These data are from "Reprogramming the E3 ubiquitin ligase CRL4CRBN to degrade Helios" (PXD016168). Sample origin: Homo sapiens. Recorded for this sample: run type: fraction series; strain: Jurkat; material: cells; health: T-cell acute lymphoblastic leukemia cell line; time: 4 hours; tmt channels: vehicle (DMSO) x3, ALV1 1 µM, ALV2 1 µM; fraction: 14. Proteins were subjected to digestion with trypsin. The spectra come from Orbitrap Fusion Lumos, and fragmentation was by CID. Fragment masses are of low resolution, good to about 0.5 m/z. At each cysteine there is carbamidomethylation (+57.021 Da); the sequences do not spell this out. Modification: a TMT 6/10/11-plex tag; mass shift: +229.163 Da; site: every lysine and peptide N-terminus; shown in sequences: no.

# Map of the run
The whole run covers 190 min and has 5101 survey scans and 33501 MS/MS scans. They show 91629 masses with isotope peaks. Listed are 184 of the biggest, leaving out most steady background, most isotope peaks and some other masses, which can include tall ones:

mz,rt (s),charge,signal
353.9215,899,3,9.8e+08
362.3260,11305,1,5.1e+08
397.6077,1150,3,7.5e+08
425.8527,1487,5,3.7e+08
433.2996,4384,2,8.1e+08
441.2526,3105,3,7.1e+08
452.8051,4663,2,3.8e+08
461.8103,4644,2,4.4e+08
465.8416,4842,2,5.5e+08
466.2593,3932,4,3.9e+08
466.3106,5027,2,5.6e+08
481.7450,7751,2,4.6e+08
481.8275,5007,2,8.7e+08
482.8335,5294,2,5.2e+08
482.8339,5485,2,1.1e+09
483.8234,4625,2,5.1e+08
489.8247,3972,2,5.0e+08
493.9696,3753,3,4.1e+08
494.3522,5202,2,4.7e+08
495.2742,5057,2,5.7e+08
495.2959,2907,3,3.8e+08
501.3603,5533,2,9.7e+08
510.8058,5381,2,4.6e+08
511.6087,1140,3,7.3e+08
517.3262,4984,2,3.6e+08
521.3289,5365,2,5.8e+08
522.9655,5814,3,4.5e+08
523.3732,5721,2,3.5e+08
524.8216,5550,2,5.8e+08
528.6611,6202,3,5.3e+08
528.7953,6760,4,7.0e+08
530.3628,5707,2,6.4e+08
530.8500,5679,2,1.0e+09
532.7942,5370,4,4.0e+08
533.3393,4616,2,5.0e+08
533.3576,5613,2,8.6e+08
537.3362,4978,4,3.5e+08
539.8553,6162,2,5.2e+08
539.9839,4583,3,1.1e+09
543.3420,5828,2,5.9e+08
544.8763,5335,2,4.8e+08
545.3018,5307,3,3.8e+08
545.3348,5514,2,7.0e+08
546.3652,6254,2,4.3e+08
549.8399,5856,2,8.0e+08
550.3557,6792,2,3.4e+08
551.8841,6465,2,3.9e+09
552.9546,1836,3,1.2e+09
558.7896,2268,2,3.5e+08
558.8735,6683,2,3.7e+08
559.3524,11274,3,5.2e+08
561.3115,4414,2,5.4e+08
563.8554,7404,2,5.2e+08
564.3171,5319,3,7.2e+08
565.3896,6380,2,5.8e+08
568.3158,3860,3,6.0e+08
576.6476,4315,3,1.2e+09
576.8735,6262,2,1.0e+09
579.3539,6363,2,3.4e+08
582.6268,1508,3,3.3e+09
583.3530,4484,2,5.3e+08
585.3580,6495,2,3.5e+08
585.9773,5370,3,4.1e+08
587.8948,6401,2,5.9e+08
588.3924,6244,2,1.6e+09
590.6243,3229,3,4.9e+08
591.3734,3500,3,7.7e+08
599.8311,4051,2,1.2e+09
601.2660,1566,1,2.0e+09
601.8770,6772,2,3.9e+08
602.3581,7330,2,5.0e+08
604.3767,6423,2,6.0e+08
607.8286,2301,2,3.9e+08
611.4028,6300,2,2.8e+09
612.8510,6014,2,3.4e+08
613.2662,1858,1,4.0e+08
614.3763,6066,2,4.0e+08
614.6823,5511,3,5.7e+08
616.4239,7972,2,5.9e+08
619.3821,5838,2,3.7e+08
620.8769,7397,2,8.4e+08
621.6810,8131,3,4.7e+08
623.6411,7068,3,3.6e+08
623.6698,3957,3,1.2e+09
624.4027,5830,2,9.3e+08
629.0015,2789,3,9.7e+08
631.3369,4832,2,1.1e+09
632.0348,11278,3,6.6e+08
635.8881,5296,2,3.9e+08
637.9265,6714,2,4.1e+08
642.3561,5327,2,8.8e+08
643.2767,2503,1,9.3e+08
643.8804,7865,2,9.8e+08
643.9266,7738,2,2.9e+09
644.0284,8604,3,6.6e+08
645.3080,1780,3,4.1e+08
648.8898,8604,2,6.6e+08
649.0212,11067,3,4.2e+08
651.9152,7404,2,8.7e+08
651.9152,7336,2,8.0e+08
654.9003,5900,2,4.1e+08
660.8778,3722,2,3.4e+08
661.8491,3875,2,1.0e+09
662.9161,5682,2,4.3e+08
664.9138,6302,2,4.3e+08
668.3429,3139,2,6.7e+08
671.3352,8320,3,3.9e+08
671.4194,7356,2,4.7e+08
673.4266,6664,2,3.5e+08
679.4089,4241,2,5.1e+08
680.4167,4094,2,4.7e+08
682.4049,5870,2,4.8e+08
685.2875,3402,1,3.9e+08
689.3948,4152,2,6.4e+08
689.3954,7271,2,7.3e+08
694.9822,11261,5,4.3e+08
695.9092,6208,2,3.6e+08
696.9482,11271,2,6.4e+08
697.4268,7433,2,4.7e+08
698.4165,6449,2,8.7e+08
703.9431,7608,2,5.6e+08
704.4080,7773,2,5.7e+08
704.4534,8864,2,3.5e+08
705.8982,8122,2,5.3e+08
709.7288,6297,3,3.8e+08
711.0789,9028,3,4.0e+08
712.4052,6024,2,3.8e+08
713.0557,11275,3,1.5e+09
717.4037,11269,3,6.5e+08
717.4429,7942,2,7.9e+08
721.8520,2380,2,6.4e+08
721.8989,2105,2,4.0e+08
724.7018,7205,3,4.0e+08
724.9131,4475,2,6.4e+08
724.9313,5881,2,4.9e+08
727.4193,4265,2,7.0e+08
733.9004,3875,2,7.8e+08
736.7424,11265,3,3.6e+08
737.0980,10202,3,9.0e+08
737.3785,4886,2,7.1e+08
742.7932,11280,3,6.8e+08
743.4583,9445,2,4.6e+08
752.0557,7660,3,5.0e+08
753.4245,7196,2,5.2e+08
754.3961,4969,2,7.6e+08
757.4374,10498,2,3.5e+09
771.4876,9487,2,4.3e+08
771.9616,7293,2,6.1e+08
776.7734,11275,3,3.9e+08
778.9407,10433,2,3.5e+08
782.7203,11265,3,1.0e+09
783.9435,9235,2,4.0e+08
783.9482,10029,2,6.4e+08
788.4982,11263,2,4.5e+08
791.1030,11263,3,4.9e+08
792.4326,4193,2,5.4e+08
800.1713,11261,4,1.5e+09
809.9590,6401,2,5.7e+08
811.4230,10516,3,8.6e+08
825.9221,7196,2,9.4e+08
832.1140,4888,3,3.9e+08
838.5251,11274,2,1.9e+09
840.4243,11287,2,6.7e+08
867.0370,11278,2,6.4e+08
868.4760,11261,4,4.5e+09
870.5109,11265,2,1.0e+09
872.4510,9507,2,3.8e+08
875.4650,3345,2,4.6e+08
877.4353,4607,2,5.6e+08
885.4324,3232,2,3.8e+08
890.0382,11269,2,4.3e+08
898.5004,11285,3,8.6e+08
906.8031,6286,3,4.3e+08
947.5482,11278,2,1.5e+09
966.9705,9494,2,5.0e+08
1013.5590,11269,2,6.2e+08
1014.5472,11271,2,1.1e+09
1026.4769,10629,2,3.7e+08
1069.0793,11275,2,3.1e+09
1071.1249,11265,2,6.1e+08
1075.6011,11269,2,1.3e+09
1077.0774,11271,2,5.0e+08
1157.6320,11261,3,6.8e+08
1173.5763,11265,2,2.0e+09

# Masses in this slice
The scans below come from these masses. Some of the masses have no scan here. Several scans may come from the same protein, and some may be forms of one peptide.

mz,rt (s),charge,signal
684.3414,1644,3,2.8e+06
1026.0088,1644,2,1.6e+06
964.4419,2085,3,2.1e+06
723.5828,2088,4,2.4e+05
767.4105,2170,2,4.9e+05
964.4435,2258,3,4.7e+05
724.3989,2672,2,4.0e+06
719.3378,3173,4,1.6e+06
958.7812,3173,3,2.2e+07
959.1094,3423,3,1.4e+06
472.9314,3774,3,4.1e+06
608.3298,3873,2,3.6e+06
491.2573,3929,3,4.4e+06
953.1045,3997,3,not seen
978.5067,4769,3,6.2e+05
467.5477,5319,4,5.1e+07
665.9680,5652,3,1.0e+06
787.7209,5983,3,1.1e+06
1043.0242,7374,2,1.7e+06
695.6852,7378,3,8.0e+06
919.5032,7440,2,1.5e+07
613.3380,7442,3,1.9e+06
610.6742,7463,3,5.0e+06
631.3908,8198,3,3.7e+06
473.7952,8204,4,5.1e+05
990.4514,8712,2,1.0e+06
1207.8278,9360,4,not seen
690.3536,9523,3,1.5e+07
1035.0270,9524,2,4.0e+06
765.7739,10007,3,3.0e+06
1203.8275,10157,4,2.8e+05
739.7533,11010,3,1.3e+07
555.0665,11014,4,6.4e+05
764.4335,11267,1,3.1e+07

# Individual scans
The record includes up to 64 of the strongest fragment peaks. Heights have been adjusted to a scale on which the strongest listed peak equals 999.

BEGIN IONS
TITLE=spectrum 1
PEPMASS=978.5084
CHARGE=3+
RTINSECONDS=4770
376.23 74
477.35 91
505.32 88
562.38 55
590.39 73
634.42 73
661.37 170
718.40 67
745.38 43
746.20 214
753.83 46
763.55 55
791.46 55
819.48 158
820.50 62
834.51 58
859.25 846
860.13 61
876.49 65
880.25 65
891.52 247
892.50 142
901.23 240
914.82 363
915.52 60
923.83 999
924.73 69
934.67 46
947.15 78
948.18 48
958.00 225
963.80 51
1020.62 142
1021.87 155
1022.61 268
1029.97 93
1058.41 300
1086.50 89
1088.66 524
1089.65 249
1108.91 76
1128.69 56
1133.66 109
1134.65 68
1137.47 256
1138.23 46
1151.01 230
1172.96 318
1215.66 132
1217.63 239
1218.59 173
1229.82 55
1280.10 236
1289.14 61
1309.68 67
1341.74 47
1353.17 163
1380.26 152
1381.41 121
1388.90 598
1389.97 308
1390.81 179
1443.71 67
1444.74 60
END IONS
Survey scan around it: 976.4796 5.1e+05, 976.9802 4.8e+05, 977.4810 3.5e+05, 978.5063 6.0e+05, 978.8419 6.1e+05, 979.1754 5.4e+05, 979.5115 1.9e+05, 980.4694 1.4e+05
Assigned peaks: 376.23 is y1, 477.35 is b2, 505.32 is y2, 562.38 is a3, 590.39 is b3, 634.42 is y3, 661.37 is b4, 718.40 is b5, 745.38 is y4-H2O, 746.20 is y9^2+, 763.55 is y4, 791.46 is a6, 819.48 is b6, 820.50 is b6 M+1, 834.51 is y5, 859.25 is y11^2+, 876.49 is b7, 891.52 is y6, 892.50 is y6 M+1, 901.23 is b13^2+, 923.83 is y12^2+, 958.00 is b14^2+, 1020.62 is y7, 1029.97 is y14^2+, 1058.41 is y15^2+, 1086.50 is b17^2+, 1088.66 is b9, 1089.65 is b9 M+1, 1108.91 is y16^2+, 1133.66 is y8, 1134.65 is y8 M+1, 1137.47 is y17^2+, 1151.01 is b18^2+, 1172.96 is y18^2+, 1217.63 is b10, 1218.59 is b10 M+1, 1280.10 is b20^2+, 1443.71 is b12, 1444.74 is b12 M+1
Peptide: SCIAGTGPDEPEKLEGAEEEK, probability 99%

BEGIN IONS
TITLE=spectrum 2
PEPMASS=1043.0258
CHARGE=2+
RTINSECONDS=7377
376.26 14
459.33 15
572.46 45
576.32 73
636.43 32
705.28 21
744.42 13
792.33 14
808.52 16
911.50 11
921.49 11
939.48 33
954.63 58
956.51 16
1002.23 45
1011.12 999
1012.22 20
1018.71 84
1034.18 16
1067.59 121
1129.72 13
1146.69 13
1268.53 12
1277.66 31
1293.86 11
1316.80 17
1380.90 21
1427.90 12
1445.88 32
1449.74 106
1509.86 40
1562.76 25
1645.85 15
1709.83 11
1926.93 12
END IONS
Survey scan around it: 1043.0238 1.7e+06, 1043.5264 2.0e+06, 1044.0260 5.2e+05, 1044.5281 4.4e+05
Assigned peaks: 376.26 is y1, 576.32 is b3, 636.43 is y3, 705.28 is b4, 808.52 is y5, 939.48 is b6, 1018.71 is y7, 1067.59 is b7, 1129.72 is y8-NH3, 1277.66 is b9, 1380.90 is y10, 1449.74 is b11, 1509.86 is y11, 1562.76 is b12, 1709.83 is b13
Peptide: ACDESFQPLGDIM(+15.99)K, probability 99%

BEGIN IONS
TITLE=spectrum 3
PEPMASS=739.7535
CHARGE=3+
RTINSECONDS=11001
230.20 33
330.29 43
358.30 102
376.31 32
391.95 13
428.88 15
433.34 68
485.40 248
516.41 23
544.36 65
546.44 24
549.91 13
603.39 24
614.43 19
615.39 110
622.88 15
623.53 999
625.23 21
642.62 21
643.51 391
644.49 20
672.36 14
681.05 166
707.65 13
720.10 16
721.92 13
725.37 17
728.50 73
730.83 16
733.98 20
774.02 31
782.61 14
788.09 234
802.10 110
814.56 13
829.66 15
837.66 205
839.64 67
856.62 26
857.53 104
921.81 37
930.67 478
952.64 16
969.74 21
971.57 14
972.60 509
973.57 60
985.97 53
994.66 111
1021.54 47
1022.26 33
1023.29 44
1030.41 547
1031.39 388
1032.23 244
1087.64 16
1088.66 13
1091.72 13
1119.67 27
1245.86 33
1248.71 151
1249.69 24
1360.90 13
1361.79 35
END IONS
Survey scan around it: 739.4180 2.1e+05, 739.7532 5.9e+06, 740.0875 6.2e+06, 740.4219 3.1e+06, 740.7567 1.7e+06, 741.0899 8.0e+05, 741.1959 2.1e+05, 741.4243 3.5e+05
Assigned peaks: 330.29 is a1, 358.30 is b1, 376.31 is y1, 433.34 is y2, 485.40 is y7^2+, 516.41 is a2, 544.36 is b2, 546.44 is y3, 615.39 is b3, 623.53 is y9^2+, 643.51 is y4, 644.49 is y4 M+1, 681.05 is y10^2+, 728.50 is b4, 733.98 is precursor-H2O^3+, 788.09 is b11^2+, 802.10 is y12^2+, 837.66 is y13^2+, 856.62 is y6, 857.53 is b5, 930.67 is y14^2+, 969.74 is y7, 972.60 is b6, 973.57 is b6 M+1, 1119.67 is b7, 1245.86 is y9, 1248.71 is b8, 1249.69 is b8 M+1, 1360.90 is y10, 1361.79 is b9
Peptide: QWALEDFEIGRPLGK, probability 99%

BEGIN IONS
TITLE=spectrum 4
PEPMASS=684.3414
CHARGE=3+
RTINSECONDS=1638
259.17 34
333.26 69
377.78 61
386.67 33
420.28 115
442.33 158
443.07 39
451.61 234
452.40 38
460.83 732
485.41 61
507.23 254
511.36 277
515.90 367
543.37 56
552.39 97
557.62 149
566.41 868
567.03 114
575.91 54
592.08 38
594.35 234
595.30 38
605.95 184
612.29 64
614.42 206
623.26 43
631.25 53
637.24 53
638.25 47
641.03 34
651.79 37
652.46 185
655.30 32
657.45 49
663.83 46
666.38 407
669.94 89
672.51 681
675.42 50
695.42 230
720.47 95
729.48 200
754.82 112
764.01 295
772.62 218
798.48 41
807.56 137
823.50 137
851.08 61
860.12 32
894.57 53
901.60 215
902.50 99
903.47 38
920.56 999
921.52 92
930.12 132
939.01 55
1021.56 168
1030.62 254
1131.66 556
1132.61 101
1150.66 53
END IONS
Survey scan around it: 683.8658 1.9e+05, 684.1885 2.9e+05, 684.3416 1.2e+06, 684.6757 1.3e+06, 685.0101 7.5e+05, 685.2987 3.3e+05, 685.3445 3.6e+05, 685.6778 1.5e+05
Assigned peaks: 333.26 is y3, 420.28 is y4, 460.83 is y9^2+, 485.41 is b3, 507.23 is y5, 511.36 is y10^2+, 515.90 is b8^2+, 557.62 is b9-H2O^2+, 566.41 is b9^2+, 575.91 is y11^2+, 594.35 is y6, 595.30 is y6 M+1, 605.95 is b10-H2O^2+, 614.42 is b4, 657.45 is a5, 669.94 is b11-H2O^2+, 695.42 is y7, 720.47 is b12-H2O^2+, 729.48 is b12^2+, 764.01 is b13-H2O^2+, 772.62 is b6, 807.56 is b14-H2O^2+, 823.50 is y8, 851.08 is b15-H2O^2+, 860.12 is b15^2+, 894.57 is b16-H2O^2+, 901.60 is b7, 902.50 is b7 M+1, 920.56 is y9, 921.52 is y9 M+1, 930.12 is b17-H2O^2+, 939.01 is b17^2+, 1021.56 is y10, 1030.62 is b8, 1131.66 is b9, 1132.61 is b9 M+1, 1150.66 is y11
Peptide: VGVEASEETPQTSSSSAR, probability 99%

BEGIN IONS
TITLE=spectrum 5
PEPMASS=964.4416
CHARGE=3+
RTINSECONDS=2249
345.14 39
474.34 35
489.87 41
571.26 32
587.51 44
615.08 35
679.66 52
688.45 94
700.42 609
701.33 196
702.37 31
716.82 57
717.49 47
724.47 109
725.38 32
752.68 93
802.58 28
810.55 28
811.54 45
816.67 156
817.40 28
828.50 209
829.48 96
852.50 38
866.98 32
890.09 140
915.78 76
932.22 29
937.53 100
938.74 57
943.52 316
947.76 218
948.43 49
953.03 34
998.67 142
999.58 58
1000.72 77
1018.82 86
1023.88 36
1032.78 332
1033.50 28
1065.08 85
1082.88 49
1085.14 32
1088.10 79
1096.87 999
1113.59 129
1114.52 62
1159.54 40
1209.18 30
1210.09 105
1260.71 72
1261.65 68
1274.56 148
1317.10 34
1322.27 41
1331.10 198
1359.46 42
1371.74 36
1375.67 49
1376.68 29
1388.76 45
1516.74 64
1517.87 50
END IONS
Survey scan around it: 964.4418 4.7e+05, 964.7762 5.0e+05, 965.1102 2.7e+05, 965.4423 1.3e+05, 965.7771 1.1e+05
Assigned peaks: 474.34 is y4, 587.51 is b3, 688.45 is b10^2+, 700.42 is y6, 701.33 is y6 M+1, 724.47 is b4, 725.38 is b4 M+1, 752.68 is b12^2+, 810.55 is y7-H2O, 816.67 is b13^2+, 828.50 is y7, 829.48 is y7 M+1, 852.50 is b5, 866.98 is y16^2+, 890.09 is b14^2+, 947.76 is b15^2+, 948.43 is y17^2+, 998.67 is y9, 999.58 is y9 M+1, 1032.78 is b17^2+, 1096.87 is b18^2+, 1113.59 is y10, 1114.52 is y10 M+1, 1159.54 is b8, 1260.71 is y11, 1261.65 is y11 M+1, 1371.74 is y12-NH3, 1375.67 is b10, 1376.68 is b10 M+1, 1388.76 is y12, 1516.74 is y14, 1517.87 is y14 M+1
Peptide: DNQHQGSYSEGAQM(+15.99)N(+0.98)GIQPEEIGR, probability 98%

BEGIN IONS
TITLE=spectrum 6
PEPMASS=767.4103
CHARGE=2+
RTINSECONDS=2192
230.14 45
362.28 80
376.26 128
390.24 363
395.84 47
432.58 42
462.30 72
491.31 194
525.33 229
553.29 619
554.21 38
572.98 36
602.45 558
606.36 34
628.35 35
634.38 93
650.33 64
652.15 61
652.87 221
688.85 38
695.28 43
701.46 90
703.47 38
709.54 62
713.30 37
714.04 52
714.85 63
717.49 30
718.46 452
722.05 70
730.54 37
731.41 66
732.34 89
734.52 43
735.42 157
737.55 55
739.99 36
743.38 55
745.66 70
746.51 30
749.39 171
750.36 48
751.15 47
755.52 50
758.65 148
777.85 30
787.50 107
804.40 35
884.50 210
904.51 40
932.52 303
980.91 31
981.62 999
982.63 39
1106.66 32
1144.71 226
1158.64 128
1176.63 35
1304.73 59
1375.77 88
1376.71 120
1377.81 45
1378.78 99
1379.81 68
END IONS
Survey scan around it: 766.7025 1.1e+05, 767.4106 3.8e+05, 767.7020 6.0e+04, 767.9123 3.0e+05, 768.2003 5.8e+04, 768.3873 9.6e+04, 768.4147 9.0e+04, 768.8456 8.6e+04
Assigned peaks: 362.28 is a1, 376.26 is y1, 390.24 is b1, 491.31 is y7^2+, 525.33 is a2, 553.29 is b2, 554.21 is b2 M+1, 572.98 is y8^2+, 602.45 is y3, 650.33 is b3, 730.54 is y4, 758.65 is precursor-H2O^2+, 787.50 is y5, 804.40 is b5, 884.50 is y6, 904.51 is a6, 932.52 is b6, 981.62 is y7, 982.63 is y7 M+1, 1144.71 is y8, 1158.64 is b8
Peptide: CYPPGQPEK, probability 99%

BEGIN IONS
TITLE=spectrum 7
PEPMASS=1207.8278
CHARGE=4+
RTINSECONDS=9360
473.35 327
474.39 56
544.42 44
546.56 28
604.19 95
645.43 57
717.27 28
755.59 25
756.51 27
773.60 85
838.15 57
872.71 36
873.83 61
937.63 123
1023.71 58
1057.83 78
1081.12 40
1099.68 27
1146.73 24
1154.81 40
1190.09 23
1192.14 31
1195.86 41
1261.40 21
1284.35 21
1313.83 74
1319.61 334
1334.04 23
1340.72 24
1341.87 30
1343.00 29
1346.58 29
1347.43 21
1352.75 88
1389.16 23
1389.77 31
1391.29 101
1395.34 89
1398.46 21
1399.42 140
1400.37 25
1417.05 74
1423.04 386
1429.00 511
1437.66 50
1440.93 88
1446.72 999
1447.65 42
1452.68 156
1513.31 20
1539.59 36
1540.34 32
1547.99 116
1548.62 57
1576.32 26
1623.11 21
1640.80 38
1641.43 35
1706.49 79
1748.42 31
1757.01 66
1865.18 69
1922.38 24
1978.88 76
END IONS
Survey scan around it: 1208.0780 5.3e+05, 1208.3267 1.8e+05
Assigned peaks: 473.35 is y2, 474.39 is y2 M+1, 544.42 is y3, 546.56 is b5^2+, 604.19 is b6^2+, 645.43 is y4, 755.59 is y5-H2O, 756.51 is y5-NH3, 773.60 is y5, 838.15 is b10^2+, 872.71 is y6, 937.63 is b12^2+, 1023.71 is b14^2+, 1081.12 is b15^2+, 1099.68 is y8, 1154.81 is b16^2+, 1284.35 is b18^2+, 1341.87 is b19^2+, 1399.42 is b20^2+, 1417.05 is y11, 1547.99 is y12 or b23^2+, 1576.32 is b24^2+, 1640.80 is b25^2+, 1706.49 is b26^2+, 1757.01 is b27^2+, 1865.18 is b29^2+
Peptide: EFEVKDPELEAQGDDM(+15.99)VCDDPEAGEMTSENLVQTAPK with an M+1 precursor, probability 95%

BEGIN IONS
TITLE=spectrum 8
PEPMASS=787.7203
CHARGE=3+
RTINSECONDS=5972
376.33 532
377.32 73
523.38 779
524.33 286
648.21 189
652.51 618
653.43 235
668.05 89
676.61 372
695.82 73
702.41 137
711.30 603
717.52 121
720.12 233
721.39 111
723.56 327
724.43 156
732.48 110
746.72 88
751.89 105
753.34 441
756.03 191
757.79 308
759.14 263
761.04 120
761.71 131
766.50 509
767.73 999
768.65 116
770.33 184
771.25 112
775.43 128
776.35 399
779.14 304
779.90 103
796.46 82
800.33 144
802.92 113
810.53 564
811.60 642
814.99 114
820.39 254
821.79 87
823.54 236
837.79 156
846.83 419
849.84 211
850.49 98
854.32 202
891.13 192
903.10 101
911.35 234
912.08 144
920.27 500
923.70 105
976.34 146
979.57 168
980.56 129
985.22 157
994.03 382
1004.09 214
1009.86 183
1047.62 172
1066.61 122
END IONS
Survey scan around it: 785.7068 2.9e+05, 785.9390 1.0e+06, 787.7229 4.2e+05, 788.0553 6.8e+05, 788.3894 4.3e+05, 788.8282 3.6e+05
Assigned peaks: 376.33 is y1, 377.32 is y1 M+1, 523.38 is y2, 524.33 is y2 M+1, 652.51 is y3, 653.43 is y3 M+1, 676.61 is b10^2+, 720.12 is b11^2+, 721.39 is b4, 723.56 is y4, 724.43 is y4 M+1, 776.35 is b12^2+, 810.53 is y5, 850.49 is b5, 920.27 is b15^2+, 923.70 is y6, 979.57 is b6, 980.56 is b6 M+1, 1066.61 is b7
Peptide: VM(+15.99)NMEESNNGSLSAEFK, probability 55% / VMNM(+15.99)EESNNGSLSAEFK, probability 45%

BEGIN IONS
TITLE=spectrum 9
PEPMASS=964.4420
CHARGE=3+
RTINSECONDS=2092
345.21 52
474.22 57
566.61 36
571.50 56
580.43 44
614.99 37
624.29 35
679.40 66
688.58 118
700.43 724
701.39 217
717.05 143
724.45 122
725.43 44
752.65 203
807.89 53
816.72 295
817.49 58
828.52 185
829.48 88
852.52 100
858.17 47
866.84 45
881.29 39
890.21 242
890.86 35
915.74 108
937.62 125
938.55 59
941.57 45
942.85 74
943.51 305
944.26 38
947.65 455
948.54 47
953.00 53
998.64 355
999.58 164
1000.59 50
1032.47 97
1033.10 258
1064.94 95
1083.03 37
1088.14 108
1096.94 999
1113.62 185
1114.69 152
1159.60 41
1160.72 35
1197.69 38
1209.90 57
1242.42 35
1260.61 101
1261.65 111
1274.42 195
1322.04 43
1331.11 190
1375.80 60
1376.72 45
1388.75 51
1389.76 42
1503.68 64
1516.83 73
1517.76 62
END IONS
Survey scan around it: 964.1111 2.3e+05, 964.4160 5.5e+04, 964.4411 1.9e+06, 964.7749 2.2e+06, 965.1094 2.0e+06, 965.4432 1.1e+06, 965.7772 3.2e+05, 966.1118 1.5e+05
The same precursor as scan 5, but 3 min earlier. Recurring here: scan 5's y4, y6, y7, y9, y10, y11, y12 and y14.
Assigned peaks: 474.22 is y4, 580.43 is b8^2+, 688.58 is b10^2+, 700.43 is y6, 701.39 is y6 M+1, 717.05 is b11^2+, 724.45 is b4, 725.43 is b4 M+1, 752.65 is b12^2+, 816.72 is b13^2+, 828.52 is y7, 829.48 is y7 M+1, 852.52 is b5, 890.21 is b14^2+, 941.57 is y8, 947.65 is b15^2+, 998.64 is y9, 999.58 is y9 M+1, 1032.47 is b17^2+, 1096.94 is b18^2+, 1113.62 is y10, 1114.69 is y10 M+1, 1159.60 is b8, 1160.72 is b8 M+1, 1209.90 is b20^2+, 1260.61 is y11, 1274.42 is y23^2+ or b21^2+, 1375.80 is b10, 1376.72 is b10 M+1, 1388.75 is y12, 1389.76 is y12 M+1, 1503.68 is b12, 1516.83 is y14, 1517.76 is y14 M+1
Peptide: DNQHQGSYSEGAQM(+15.99)N(+0.98)GIQPEEIGR, probability 98%

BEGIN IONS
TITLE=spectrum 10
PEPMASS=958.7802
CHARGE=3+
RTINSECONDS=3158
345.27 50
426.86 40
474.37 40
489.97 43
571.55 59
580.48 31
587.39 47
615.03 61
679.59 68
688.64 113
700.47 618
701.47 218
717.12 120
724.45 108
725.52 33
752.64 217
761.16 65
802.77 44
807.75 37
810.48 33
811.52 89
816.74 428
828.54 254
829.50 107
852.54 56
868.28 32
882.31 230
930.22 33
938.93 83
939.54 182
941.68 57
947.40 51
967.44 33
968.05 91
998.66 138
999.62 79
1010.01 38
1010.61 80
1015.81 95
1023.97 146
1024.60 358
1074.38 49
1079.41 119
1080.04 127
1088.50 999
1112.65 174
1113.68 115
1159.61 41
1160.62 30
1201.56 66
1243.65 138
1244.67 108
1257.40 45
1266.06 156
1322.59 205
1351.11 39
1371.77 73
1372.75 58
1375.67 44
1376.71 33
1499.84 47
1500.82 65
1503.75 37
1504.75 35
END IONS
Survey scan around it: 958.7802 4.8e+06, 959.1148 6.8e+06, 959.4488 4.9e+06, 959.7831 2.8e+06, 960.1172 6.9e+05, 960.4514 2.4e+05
Compared with scan 5, this peptide measures about 16.98 Da lighter. Recurring here: that scan's b10, b10^2+, b12^2+, b13^2+, y4, y6, y7 and y9. Shifted by that mass, divided by the ion's charge: scan 5's b15^2+ to 938.93, b17^2+ to 1023.97, y11 to 1243.65, y12 to 1371.77, y14 to 1499.84.
Assigned peaks: 426.86 is b5^2+, 474.37 is y4, 580.48 is b8^2+, 587.39 is b3, 688.64 is b10^2+, 700.47 is y6, 701.47 is y6 M+1, 717.12 is b11^2+, 724.45 is b4, 725.52 is b4 M+1, 752.64 is b12^2+, 810.48 is y7-H2O, 811.52 is y7-NH3, 816.74 is b13^2+, 828.54 is y7, 829.50 is y7 M+1, 852.54 is b5, 882.31 is b14^2+, 938.93 is b15^2+, 941.68 is y8, 967.44 is b16^2+, 998.66 is y9, 999.62 is y9 M+1, 1023.97 is b17^2+, 1079.41 is b18-H2O^2+ or b18-NH3^2+, 1112.65 is y10, 1113.68 is y10 M+1, 1159.61 is b8, 1160.62 is b8 M+1, 1243.65 is y11, 1244.67 is y11 M+1, 1322.59 is b22^2+, 1371.77 is y12, 1372.75 is y12 M+1, 1375.67 is b10, 1376.71 is b10 M+1, 1499.84 is y14, 1503.75 is b12, 1504.75 is b12 M+1
Peptide: DNQHQGSYSEGAQMNGIQPEEIGR, probability 99%

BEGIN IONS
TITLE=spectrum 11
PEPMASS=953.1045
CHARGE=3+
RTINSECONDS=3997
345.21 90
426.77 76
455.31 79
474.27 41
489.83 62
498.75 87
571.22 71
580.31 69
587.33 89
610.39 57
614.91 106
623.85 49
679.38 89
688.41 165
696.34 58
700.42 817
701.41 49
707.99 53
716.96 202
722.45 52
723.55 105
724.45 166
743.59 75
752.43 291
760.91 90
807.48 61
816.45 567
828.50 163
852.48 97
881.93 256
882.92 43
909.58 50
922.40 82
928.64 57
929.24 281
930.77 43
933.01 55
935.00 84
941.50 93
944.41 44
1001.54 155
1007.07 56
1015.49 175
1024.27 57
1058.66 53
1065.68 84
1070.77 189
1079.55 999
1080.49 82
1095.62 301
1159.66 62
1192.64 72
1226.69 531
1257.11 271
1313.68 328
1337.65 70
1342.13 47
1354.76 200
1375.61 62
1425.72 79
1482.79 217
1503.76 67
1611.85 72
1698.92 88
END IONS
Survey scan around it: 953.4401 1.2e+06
Compared with scan 10, the neutral mass is about 17.03 Da lighter. Shared peaks include that scan's b12, b12^2+, b13^2+, b14^2+, y4, y6, y7 and y8. Moved by the same mass, divided by the ion's charge: that scan's b17^2+ to 1015.49, b22^2+ to 1313.68, y10 to 1095.62, y11 to 1226.69, y12 to 1354.76.
Assigned peaks: 345.21 is y3 or b1, 426.77 is b5^2+, 455.31 is b6^2+, 474.27 is y4, 498.75 is b7^2+, 580.31 is b8^2+, 587.33 is b3, 623.85 is b9^2+, 679.38 is b10-H2O^2+, 688.41 is b10^2+, 700.42 is y6, 701.41 is y6 M+1, 716.96 is b11^2+, 724.45 is b4, 743.59 is b12-H2O^2+, 752.43 is b12^2+, 807.48 is b13-H2O^2+, 816.45 is b13^2+, 828.50 is y7, 852.48 is b5, 881.93 is b14^2+, 909.58 is b6, 941.50 is y8, 1015.49 is b17^2+, 1058.66 is y20-H2O^2+, 1070.77 is b18-H2O^2+, 1079.55 is b18^2+, 1095.62 is y10, 1159.66 is b8, 1192.64 is b20^2+, 1226.69 is y11, 1257.11 is y23^2+ or b21^2+, 1313.68 is b22^2+, 1337.65 is y12-NH3, 1342.13 is b23^2+, 1354.76 is y12, 1375.61 is b10, 1425.72 is y13, 1482.79 is y14, 1503.76 is b12, 1611.85 is y15, 1698.92 is y16
Peptide: DNQHQGSYSEGAQMN(-17.03)GIQPEEIGR, probability 75%

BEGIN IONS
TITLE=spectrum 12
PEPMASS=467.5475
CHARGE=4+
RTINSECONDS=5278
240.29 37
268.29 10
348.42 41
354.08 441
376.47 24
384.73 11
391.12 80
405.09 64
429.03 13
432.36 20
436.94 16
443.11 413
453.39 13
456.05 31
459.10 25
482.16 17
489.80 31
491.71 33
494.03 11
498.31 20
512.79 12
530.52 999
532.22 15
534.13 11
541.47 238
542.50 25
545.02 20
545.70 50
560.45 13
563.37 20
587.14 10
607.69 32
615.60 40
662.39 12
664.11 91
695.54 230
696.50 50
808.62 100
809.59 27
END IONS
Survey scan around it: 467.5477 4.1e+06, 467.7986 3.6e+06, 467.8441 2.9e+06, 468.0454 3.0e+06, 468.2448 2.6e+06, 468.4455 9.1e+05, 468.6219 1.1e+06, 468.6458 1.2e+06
Assigned peaks: 354.08 is y8^3+, 376.47 is y1, 443.11 is y11^3+, 530.52 is y8^2+, 541.47 is b3, 615.60 is y10^2+, 664.11 is y11^2+, 695.54 is b5, 696.50 is b5 M+1, 808.62 is b6, 809.59 is b6 M+1
Peptide: VLVPGIPGHHAAIK, probability 99%

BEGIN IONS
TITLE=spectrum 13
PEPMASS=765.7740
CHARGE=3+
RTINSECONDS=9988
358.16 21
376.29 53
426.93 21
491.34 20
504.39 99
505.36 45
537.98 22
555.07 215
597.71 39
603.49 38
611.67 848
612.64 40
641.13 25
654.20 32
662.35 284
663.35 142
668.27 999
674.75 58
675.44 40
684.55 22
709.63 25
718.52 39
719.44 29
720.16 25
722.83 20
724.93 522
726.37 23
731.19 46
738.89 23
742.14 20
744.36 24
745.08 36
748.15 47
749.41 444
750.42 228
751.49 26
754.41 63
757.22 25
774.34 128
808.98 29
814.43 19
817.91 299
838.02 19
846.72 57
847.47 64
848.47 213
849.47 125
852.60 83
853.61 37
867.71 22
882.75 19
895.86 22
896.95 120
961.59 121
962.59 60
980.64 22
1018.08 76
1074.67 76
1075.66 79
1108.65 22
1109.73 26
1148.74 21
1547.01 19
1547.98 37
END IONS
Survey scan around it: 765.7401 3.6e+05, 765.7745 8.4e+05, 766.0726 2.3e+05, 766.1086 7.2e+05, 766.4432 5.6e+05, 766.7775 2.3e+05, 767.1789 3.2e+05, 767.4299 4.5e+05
Assigned peaks: 358.16 is b1, 537.98 is y10^2+, 555.07 is b8^2+, 611.67 is b9^2+, 662.35 is y6, 663.35 is y6 M+1, 668.27 is b10^2+, 724.93 is b11^2+, 749.41 is y7, 750.42 is y7 M+1, 774.34 is b12^2+, 817.91 is b13^2+, 848.47 is y8, 849.47 is y8 M+1, 852.60 is b6, 853.61 is b6 M+1, 961.59 is y9, 980.64 is b7, 1074.67 is y10, 1108.65 is b8, 1547.01 is b12
Peptide: QLGPQVQQIILVSPM(+15.99)GVSR, probability 99%

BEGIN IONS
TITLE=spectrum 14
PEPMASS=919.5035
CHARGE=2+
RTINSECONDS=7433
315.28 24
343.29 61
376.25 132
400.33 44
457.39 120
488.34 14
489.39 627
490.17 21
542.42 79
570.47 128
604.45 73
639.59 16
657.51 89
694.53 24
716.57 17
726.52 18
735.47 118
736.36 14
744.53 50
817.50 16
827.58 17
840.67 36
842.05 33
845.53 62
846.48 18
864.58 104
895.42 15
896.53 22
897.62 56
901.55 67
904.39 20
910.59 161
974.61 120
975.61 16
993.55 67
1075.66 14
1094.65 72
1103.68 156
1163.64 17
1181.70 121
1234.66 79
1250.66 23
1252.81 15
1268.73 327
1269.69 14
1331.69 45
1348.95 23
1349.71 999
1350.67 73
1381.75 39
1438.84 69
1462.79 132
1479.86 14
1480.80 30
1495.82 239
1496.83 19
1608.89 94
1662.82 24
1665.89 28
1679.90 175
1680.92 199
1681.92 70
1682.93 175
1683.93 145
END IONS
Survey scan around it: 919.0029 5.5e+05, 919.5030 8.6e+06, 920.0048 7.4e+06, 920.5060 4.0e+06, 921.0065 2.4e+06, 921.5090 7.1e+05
Assigned peaks: 315.28 is a1, 343.29 is b1, 376.25 is y1, 400.33 is b2, 457.39 is b3, 489.39 is y2, 542.42 is a4, 570.47 is b4, 604.45 is y3, 657.51 is b5, 726.52 is b6-H2O, 735.47 is y4, 736.36 is y4 M+1, 744.53 is b6, 827.58 is b7-H2O, 845.53 is b7, 864.58 is y5, 910.59 is precursor-H2O^2+, 974.61 is b8, 993.55 is y6, 1094.65 is y7, 1103.68 is b9, 1163.64 is y8-H2O, 1181.70 is y8, 1234.66 is b10, 1250.66 is y9-H2O, 1268.73 is y9, 1269.69 is y9 M+1, 1331.69 is b11-H2O, 1349.71 is b11, 1350.67 is b11 M+1, 1381.75 is y10, 1438.84 is y11, 1462.79 is b12, 1495.82 is y12, 1496.83 is y12 M+1
Peptide: LGGISSTEEMDLK, probability 99%

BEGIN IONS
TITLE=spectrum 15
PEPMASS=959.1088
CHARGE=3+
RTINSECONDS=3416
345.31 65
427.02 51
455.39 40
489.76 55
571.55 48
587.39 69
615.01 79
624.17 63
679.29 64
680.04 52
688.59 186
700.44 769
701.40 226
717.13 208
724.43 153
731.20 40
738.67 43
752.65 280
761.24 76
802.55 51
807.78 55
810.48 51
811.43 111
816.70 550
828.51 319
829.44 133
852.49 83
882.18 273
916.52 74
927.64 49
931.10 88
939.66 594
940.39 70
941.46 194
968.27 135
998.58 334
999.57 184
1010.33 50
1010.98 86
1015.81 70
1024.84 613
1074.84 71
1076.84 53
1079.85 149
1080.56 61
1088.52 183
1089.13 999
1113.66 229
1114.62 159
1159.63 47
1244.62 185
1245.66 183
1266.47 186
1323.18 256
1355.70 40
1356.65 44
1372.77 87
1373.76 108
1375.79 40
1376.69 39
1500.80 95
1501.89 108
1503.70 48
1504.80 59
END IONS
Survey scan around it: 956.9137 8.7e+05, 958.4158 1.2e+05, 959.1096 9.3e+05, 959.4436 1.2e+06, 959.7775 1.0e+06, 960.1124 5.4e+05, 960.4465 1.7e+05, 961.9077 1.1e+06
Compared with scan 10, the neutral mass is about 0.99 Da heavier. Recurring here: that scan's b12, b12^2+, b13^2+, b14^2+, y6, y7, y8 and y9.
Assigned peaks: 427.02 is b5^2+, 455.39 is b6^2+, 587.39 is b3, 688.59 is b10^2+, 700.44 is y6, 701.40 is y6 M+1, 717.13 is b11^2+, 724.43 is b4, 752.65 is b12^2+, 810.48 is y7-H2O, 811.43 is y7-NH3, 816.70 is b13^2+, 828.51 is y7, 829.44 is y7 M+1, 852.49 is b5, 882.18 is b14^2+, 939.66 is b15^2+, 940.39 is y17^2+, 941.46 is y8, 968.27 is b16^2+, 998.58 is y9, 999.57 is y9 M+1, 1024.84 is b17^2+, 1076.84 is y20^2+, 1088.52 is b18^2+, 1113.66 is y10, 1114.62 is y10 M+1, 1159.63 is b8, 1244.62 is y11, 1245.66 is y11 M+1, 1266.47 is y23^2+ or b21^2+, 1355.70 is y12-NH3, 1372.77 is y12, 1375.79 is b10, 1376.69 is b10 M+1, 1500.80 is y14, 1501.89 is y14 M+1, 1503.70 is b12
Peptide: DNQHQGSYSEGAQMN(+0.98)GIQPEEIGR, probability 98%

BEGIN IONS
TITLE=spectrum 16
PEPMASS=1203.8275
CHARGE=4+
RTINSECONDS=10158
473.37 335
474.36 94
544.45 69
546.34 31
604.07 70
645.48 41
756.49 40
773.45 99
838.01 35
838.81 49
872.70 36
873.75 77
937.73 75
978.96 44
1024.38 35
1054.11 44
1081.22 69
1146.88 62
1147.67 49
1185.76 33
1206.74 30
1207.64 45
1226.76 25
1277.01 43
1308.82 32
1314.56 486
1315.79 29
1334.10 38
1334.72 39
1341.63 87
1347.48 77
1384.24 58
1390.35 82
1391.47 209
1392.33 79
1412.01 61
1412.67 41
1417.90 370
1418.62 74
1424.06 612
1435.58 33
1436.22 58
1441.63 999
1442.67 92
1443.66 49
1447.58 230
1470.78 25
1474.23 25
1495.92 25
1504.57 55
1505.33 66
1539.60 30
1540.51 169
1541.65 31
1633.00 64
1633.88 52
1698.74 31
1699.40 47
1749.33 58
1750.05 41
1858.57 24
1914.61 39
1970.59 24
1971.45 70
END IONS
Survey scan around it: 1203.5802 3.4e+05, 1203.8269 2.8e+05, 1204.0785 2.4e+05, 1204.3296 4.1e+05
Assigned peaks: 473.37 is y2, 474.36 is y2 M+1, 544.45 is y3, 546.34 is b5^2+, 604.07 is b6^2+, 645.48 is y4, 756.49 is y5-NH3, 773.45 is y5, 838.01 is b10^2+, 872.70 is y6, 873.75 is b11^2+, 937.73 is b12^2+, 1081.22 is b15^2+, 1206.74 is b6, 1391.47 is b20^2+, 1441.63 is y24^2+, 1633.00 is b25^2+, 1970.59 is b31^2+
Peptide: EFEVKDPELEAQGDDMVCDDPEAGEMTSENLVQTAPK with an M+1 precursor, probability 70% / EFEVKDPELEAQ(+0.98)GDDMVCDDPEAGEMTSENLVQTAPK, probability 25%

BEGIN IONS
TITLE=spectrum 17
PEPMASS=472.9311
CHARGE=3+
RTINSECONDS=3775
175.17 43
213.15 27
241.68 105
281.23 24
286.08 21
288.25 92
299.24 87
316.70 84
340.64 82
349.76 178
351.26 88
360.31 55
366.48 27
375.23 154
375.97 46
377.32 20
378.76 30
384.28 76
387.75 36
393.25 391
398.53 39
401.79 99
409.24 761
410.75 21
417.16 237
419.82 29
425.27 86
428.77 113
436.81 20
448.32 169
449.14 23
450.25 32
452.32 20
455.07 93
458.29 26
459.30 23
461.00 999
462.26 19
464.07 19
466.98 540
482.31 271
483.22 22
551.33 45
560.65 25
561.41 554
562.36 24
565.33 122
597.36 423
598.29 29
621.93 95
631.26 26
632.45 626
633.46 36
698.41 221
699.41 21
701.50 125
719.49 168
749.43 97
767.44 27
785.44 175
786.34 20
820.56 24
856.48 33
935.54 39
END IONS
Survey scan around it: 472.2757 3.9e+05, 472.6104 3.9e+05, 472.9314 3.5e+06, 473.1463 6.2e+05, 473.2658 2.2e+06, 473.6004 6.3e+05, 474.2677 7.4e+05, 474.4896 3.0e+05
Assigned peaks: 175.17 is y1, 213.15 is y3^2+, 241.68 is y4^2+, 288.25 is y2, 299.24 is y5^2+, 349.76 is y6^2+, 351.26 is b5-H2O^2+, 360.31 is b5^2+, 377.32 is b1, 384.28 is y7-H2O^2+, 393.25 is y7^2+, 401.79 is b6-H2O^2+, 410.75 is b6^2+, 425.27 is y3, 428.77 is y8^2+, 448.32 is b2, 449.14 is b2 M+1, 466.98 is precursor-H2O^3+, 482.31 is y4, 483.22 is y4 M+1, 561.41 is b3, 562.36 is b3 M+1, 565.33 is b9^2+, 597.36 is y5, 598.29 is y5 M+1, 621.93 is b10^2+, 632.45 is b4, 633.46 is b4 M+1, 698.41 is y6, 699.41 is y6 M+1, 701.50 is b5-H2O, 719.49 is b5, 767.44 is y7-H2O, 785.44 is y7, 786.34 is y7 M+1, 820.56 is b6, 856.48 is y8, 935.54 is b7
Peptide: FALASTDGHLR, probability 99%

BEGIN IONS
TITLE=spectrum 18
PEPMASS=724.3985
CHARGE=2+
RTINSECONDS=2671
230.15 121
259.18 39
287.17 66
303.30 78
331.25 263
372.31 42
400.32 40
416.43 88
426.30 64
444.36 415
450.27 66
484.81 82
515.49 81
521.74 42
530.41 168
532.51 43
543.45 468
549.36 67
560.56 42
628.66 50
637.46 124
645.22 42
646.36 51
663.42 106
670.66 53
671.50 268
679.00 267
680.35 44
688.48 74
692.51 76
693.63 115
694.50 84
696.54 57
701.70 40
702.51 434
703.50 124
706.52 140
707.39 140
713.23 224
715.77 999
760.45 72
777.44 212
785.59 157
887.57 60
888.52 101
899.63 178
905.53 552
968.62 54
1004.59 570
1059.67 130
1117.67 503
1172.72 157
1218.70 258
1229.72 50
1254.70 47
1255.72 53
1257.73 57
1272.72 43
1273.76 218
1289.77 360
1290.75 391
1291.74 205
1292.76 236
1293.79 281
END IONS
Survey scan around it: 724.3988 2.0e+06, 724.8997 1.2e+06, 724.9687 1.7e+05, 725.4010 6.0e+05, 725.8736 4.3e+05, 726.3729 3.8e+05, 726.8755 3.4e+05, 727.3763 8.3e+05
Assigned peaks: 259.18 is y2-NH3, 303.30 is a1, 331.25 is b1, 372.31 is y3-NH3, 416.43 is a2, 426.30 is b2-H2O, 444.36 is b2, 515.49 is a3, 543.45 is b3, 549.36 is y4, 646.36 is y5-NH3, 663.42 is y5, 671.50 is b4, 715.77 is precursor-H2O^2+, 760.45 is y6-NH3, 777.44 is y6, 785.59 is b5, 887.57 is y7-H2O, 888.52 is y7-NH3, 899.63 is b6, 905.53 is y7, 1004.59 is y8, 1059.67 is b7, 1117.67 is y9, 1172.72 is b8, 1255.72 is b9-H2O, 1273.76 is b9
Peptide: TLVQNNCLTR, probability 99%

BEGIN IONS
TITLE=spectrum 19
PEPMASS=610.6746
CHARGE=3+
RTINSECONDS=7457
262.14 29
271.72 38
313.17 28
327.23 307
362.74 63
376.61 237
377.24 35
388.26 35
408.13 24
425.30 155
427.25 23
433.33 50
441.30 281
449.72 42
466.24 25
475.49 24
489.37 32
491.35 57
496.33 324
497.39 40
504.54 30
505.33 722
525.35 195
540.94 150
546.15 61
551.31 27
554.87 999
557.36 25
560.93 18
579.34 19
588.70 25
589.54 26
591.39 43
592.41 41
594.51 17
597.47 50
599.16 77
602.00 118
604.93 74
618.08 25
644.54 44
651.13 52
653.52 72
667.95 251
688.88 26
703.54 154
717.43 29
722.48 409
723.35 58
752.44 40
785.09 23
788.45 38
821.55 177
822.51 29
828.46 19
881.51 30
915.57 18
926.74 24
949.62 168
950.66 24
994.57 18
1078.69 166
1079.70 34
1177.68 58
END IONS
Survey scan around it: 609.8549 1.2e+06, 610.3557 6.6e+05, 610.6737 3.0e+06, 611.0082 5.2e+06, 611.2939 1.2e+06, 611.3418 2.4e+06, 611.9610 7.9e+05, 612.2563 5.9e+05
Assigned peaks: 262.14 is y2, 327.23 is b4^2+, 376.61 is b5^2+, 388.26 is b2, 425.30 is y3, 441.30 is b6^2+, 475.49 is y8^2+, 496.33 is y4, 505.33 is b7^2+, 525.35 is b3, 554.87 is b8^2+, 589.54 is y10^2+, 591.39 is y5-H2O, 667.95 is b10^2+, 703.54 is b11^2+, 722.48 is y6, 723.35 is y6 M+1, 752.44 is b5, 785.09 is b12^2+, 821.55 is y7, 822.51 is y7 M+1, 881.51 is b6, 949.62 is y8, 950.66 is y8 M+1, 1078.69 is y9, 1079.70 is y9 M+1, 1177.68 is y10
Peptide: SAHQVEQVLLAYSR, probability 99%

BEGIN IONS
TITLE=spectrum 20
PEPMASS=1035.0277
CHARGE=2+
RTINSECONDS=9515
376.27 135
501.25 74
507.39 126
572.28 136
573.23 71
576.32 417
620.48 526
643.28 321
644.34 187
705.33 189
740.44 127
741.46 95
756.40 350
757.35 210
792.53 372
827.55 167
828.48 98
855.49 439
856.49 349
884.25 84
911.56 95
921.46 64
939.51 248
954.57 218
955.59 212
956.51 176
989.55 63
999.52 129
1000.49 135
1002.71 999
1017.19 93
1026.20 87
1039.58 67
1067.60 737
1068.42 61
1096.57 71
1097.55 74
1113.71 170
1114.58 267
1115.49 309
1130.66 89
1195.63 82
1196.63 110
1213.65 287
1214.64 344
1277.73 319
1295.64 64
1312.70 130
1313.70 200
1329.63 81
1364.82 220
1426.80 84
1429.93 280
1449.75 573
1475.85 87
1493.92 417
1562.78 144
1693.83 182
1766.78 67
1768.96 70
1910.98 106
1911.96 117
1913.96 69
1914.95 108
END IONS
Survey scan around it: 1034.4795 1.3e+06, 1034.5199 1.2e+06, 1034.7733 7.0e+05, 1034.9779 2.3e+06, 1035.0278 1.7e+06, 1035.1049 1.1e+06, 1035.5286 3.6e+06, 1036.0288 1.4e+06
Compared with scan 2, this peptide measures about 16.00 Da lighter. Recurring here: that scan's b3, b4, b6, b7, b11, b12 and y1. Moved by the same mass: that scan's b13 to 1693.83, y3 to 620.48, y5 to 792.53, y7 to 1002.71, y10 to 1364.82.
Assigned peaks: 376.27 is y1, 507.39 is y2, 576.32 is b3, 620.48 is y3, 705.33 is b4, 792.53 is y5, 911.56 is a6, 921.46 is b6-H2O, 939.51 is b6, 1002.71 is y7, 1026.20 is precursor-H2O^2+, 1039.58 is a7, 1067.60 is b7, 1068.42 is b7 M+1, 1113.71 is y8-NH3, 1130.66 is y8, 1277.73 is y9 or b9, 1364.82 is y10, 1449.75 is b11, 1475.85 is y11-H2O, 1493.92 is y11, 1562.78 is b12, 1693.83 is b13, 1768.96 is y13
Peptide: ACDESFQPLGDIMK, probability 99%

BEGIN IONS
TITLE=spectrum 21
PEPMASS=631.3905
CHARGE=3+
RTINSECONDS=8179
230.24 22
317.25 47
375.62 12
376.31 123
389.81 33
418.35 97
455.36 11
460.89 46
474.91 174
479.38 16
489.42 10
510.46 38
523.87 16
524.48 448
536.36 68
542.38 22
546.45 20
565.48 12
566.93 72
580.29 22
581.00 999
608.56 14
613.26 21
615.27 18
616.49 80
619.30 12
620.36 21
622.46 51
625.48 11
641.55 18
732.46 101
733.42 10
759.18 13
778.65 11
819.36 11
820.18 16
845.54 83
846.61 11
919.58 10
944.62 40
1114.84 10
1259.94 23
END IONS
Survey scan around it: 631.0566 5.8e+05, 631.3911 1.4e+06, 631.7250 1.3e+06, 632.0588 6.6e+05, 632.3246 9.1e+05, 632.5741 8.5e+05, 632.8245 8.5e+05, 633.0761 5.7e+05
Assigned peaks: 317.25 is y3^2+, 376.31 is y1, 389.81 is b5^2+, 418.35 is b6^2+, 474.91 is b7^2+, 510.46 is b3-H2O, 524.48 is b8^2+, 536.36 is y2, 581.00 is b9^2+, 616.49 is y3-NH3, 732.46 is y4, 733.42 is y4 M+1, 845.54 is y5, 846.61 is y5 M+1, 944.62 is y6, 1259.94 is b10
Peptide: VAQIHGIVLVPCK, probability 99%

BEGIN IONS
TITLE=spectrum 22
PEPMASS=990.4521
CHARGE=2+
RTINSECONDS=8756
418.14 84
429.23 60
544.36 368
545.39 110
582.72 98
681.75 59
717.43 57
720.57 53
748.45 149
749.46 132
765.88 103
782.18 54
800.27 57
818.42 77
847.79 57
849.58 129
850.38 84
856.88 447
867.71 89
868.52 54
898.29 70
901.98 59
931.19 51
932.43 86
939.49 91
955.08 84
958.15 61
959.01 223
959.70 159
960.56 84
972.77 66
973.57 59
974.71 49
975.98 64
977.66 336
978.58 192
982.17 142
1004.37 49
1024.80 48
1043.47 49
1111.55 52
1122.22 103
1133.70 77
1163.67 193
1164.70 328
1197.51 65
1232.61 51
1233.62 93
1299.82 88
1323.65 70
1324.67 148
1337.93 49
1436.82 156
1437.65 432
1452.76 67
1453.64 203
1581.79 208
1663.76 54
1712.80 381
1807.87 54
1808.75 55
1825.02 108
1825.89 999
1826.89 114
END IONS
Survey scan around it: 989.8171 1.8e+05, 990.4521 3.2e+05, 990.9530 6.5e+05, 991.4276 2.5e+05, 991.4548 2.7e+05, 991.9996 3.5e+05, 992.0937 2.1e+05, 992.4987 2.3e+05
Assigned peaks: 429.23 is b2, 544.36 is b3, 545.39 is b3 M+1, 720.57 is a5, 748.45 is b5, 849.58 is b6, 850.38 is b6 M+1, 959.70 is b7-H2O, 977.66 is b7, 978.58 is b7 M+1, 1163.67 is b8, 1232.61 is y9, 1323.65 is b9, 1436.82 is y11, 1452.76 is b10, 1807.87 is b13-NH3, 1808.75 is b13-NH3 M+1, 1825.02 is b13
Peptide: AQDGFTQWCEQMLH, probability 99%

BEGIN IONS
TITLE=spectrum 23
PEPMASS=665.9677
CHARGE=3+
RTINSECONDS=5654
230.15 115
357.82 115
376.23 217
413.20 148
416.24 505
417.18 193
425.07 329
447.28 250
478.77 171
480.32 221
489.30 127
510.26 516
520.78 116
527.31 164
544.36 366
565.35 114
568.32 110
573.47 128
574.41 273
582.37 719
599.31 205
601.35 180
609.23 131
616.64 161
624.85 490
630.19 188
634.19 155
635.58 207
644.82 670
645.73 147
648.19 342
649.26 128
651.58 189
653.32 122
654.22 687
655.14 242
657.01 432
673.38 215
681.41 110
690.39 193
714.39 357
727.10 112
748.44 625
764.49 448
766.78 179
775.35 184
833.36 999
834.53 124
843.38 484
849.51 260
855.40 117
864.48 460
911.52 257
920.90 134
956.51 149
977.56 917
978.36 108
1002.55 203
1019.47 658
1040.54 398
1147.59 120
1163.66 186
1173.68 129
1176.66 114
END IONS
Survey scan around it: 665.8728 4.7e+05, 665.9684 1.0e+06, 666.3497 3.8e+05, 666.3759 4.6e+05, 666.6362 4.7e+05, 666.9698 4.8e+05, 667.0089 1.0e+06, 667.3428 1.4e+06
Relative to scan 22, this peptide measures about 15.99 Da heavier. Recurring here: that scan's b5, b6, b7 and b8.
Assigned peaks: 416.24 is y3, 417.18 is y3 M+1, 480.32 is b7-H2O^2+, 489.30 is b7^2+, 510.26 is y7^2+, 527.31 is b3-NH3 or y4-NH3, 544.36 is y4 or b3, 573.47 is b8-H2O^2+ or a4, 574.41 is y8^2+, 582.37 is b8^2+, 601.35 is b4, 624.85 is y9^2+, 653.32 is b9-H2O^2+, 673.38 is y5, 727.10 is y11^2+ or b10^2+, 748.44 is b5, 833.36 is y6, 834.53 is y6 M+1, 849.51 is b6, 855.40 is b12-H2O^2+, 864.48 is b12^2+, 920.90 is b13^2+, 977.56 is b7, 1019.47 is y7, 1147.59 is y8, 1163.66 is b8
Peptide: AQDGFTQWCEQM(+15.99)LH, probability 99%

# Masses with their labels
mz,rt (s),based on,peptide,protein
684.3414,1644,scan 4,VGVEASEETPQTSSSSAR,GIGYF2
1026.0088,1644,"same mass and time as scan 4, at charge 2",VGVEASEETPQTSSSSAR,GIGYF2
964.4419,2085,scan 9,DNQHQGSYSEGAQM(+15.99)N(+0.98)GIQPEEIGR,USO1
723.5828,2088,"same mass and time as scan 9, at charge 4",DNQHQGSYSEGAQM(+15.99)N(+0.98)GIQPEEIGR,USO1
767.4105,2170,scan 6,CYPPGQPEK,ALG13
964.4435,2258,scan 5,DNQHQGSYSEGAQM(+15.99)N(+0.98)GIQPEEIGR,USO1
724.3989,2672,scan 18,TLVQNNCLTR,SMARCC1
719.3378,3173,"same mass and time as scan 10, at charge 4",DNQHQGSYSEGAQMNGIQPEEIGR,USO1
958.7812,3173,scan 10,DNQHQGSYSEGAQMNGIQPEEIGR,USO1
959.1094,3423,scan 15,DNQHQGSYSEGAQMN(+0.98)GIQPEEIGR,USO1
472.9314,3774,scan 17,FALASTDGHLR,WDR43
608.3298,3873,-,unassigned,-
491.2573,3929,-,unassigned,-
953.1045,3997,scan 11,DNQHQGSYSEGAQMN(-17.03)GIQPEEIGR (uncertain),"USO1, if the peptide is right"
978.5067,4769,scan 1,SCIAGTGPDEPEKLEGAEEEK,SMARCC1
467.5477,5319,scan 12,VLVPGIPGHHAAIK,WDR43
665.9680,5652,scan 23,AQDGFTQWCEQM(+15.99)LH,GIGYF2
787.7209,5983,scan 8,VM(+15.99)NMEESNNGSLSAEFK (site uncertain),STAT3
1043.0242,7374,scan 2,ACDESFQPLGDIM(+15.99)K,GIGYF2
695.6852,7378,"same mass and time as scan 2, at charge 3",ACDESFQPLGDIM(+15.99)K,GIGYF2
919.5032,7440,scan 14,LGGISSTEEMDLK,RNF40
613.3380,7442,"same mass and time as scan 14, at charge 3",LGGISSTEEMDLK,RNF40
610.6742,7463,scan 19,SAHQVEQVLLAYSR,DDX11 (or a close relative)
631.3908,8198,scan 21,VAQIHGIVLVPCK,ANKRD27
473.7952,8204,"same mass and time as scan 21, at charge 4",VAQIHGIVLVPCK,ANKRD27
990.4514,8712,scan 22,AQDGFTQWCEQMLH,GIGYF2
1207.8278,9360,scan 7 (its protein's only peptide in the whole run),EFEVKDPELEAQGDDM(+15.99)VCDDPEAGEMTSENLVQTAPK with an M+1 precursor,DDX24 (rests on one peptide)
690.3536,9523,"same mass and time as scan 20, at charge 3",ACDESFQPLGDIMK,GIGYF2
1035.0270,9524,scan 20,ACDESFQPLGDIMK,GIGYF2
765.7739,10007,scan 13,QLGPQVQQIILVSPM(+15.99)GVSR,USO1
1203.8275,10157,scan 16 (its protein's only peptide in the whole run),EFEVKDPELEAQGDDMVCDDPEAGEMTSENLVQTAPK with an M+1 precursor (uncertain),DDX24 (rests on one peptide)
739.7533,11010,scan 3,QWALEDFEIGRPLGK,AURKA
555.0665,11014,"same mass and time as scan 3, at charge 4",QWALEDFEIGRPLGK,AURKA
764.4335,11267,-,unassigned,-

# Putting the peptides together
- Scans 1 and 18: 2 peptides of SWI/SNF complex subunit SMARCC1 (SMARCC1, Q92922). These scans cover residues 158-167 and 760-780 of its 1105 residues.
- Scans 2, 4, 20, 22 and 23: 3 peptides of GRB10-interacting GYF protein 2 (GIGYF2, Q6Y7W6). These scans cover residues 362-379, 572-585 and 1131-1144 of its 1299 residues.
- Scans 5, 9, 10, 13 and 15: 2 peptides of General vesicular transport factor p115 (USO1, O60763). These scans cover residues 152-170 and 711-734 of its 962 residues. Scan 11 may belong here too.
- Scans 12 and 17: 2 peptides of WD repeat-containing protein 43 (WDR43, Q15061). These scans cover residues 29-39 and 403-416 of its 677 residues.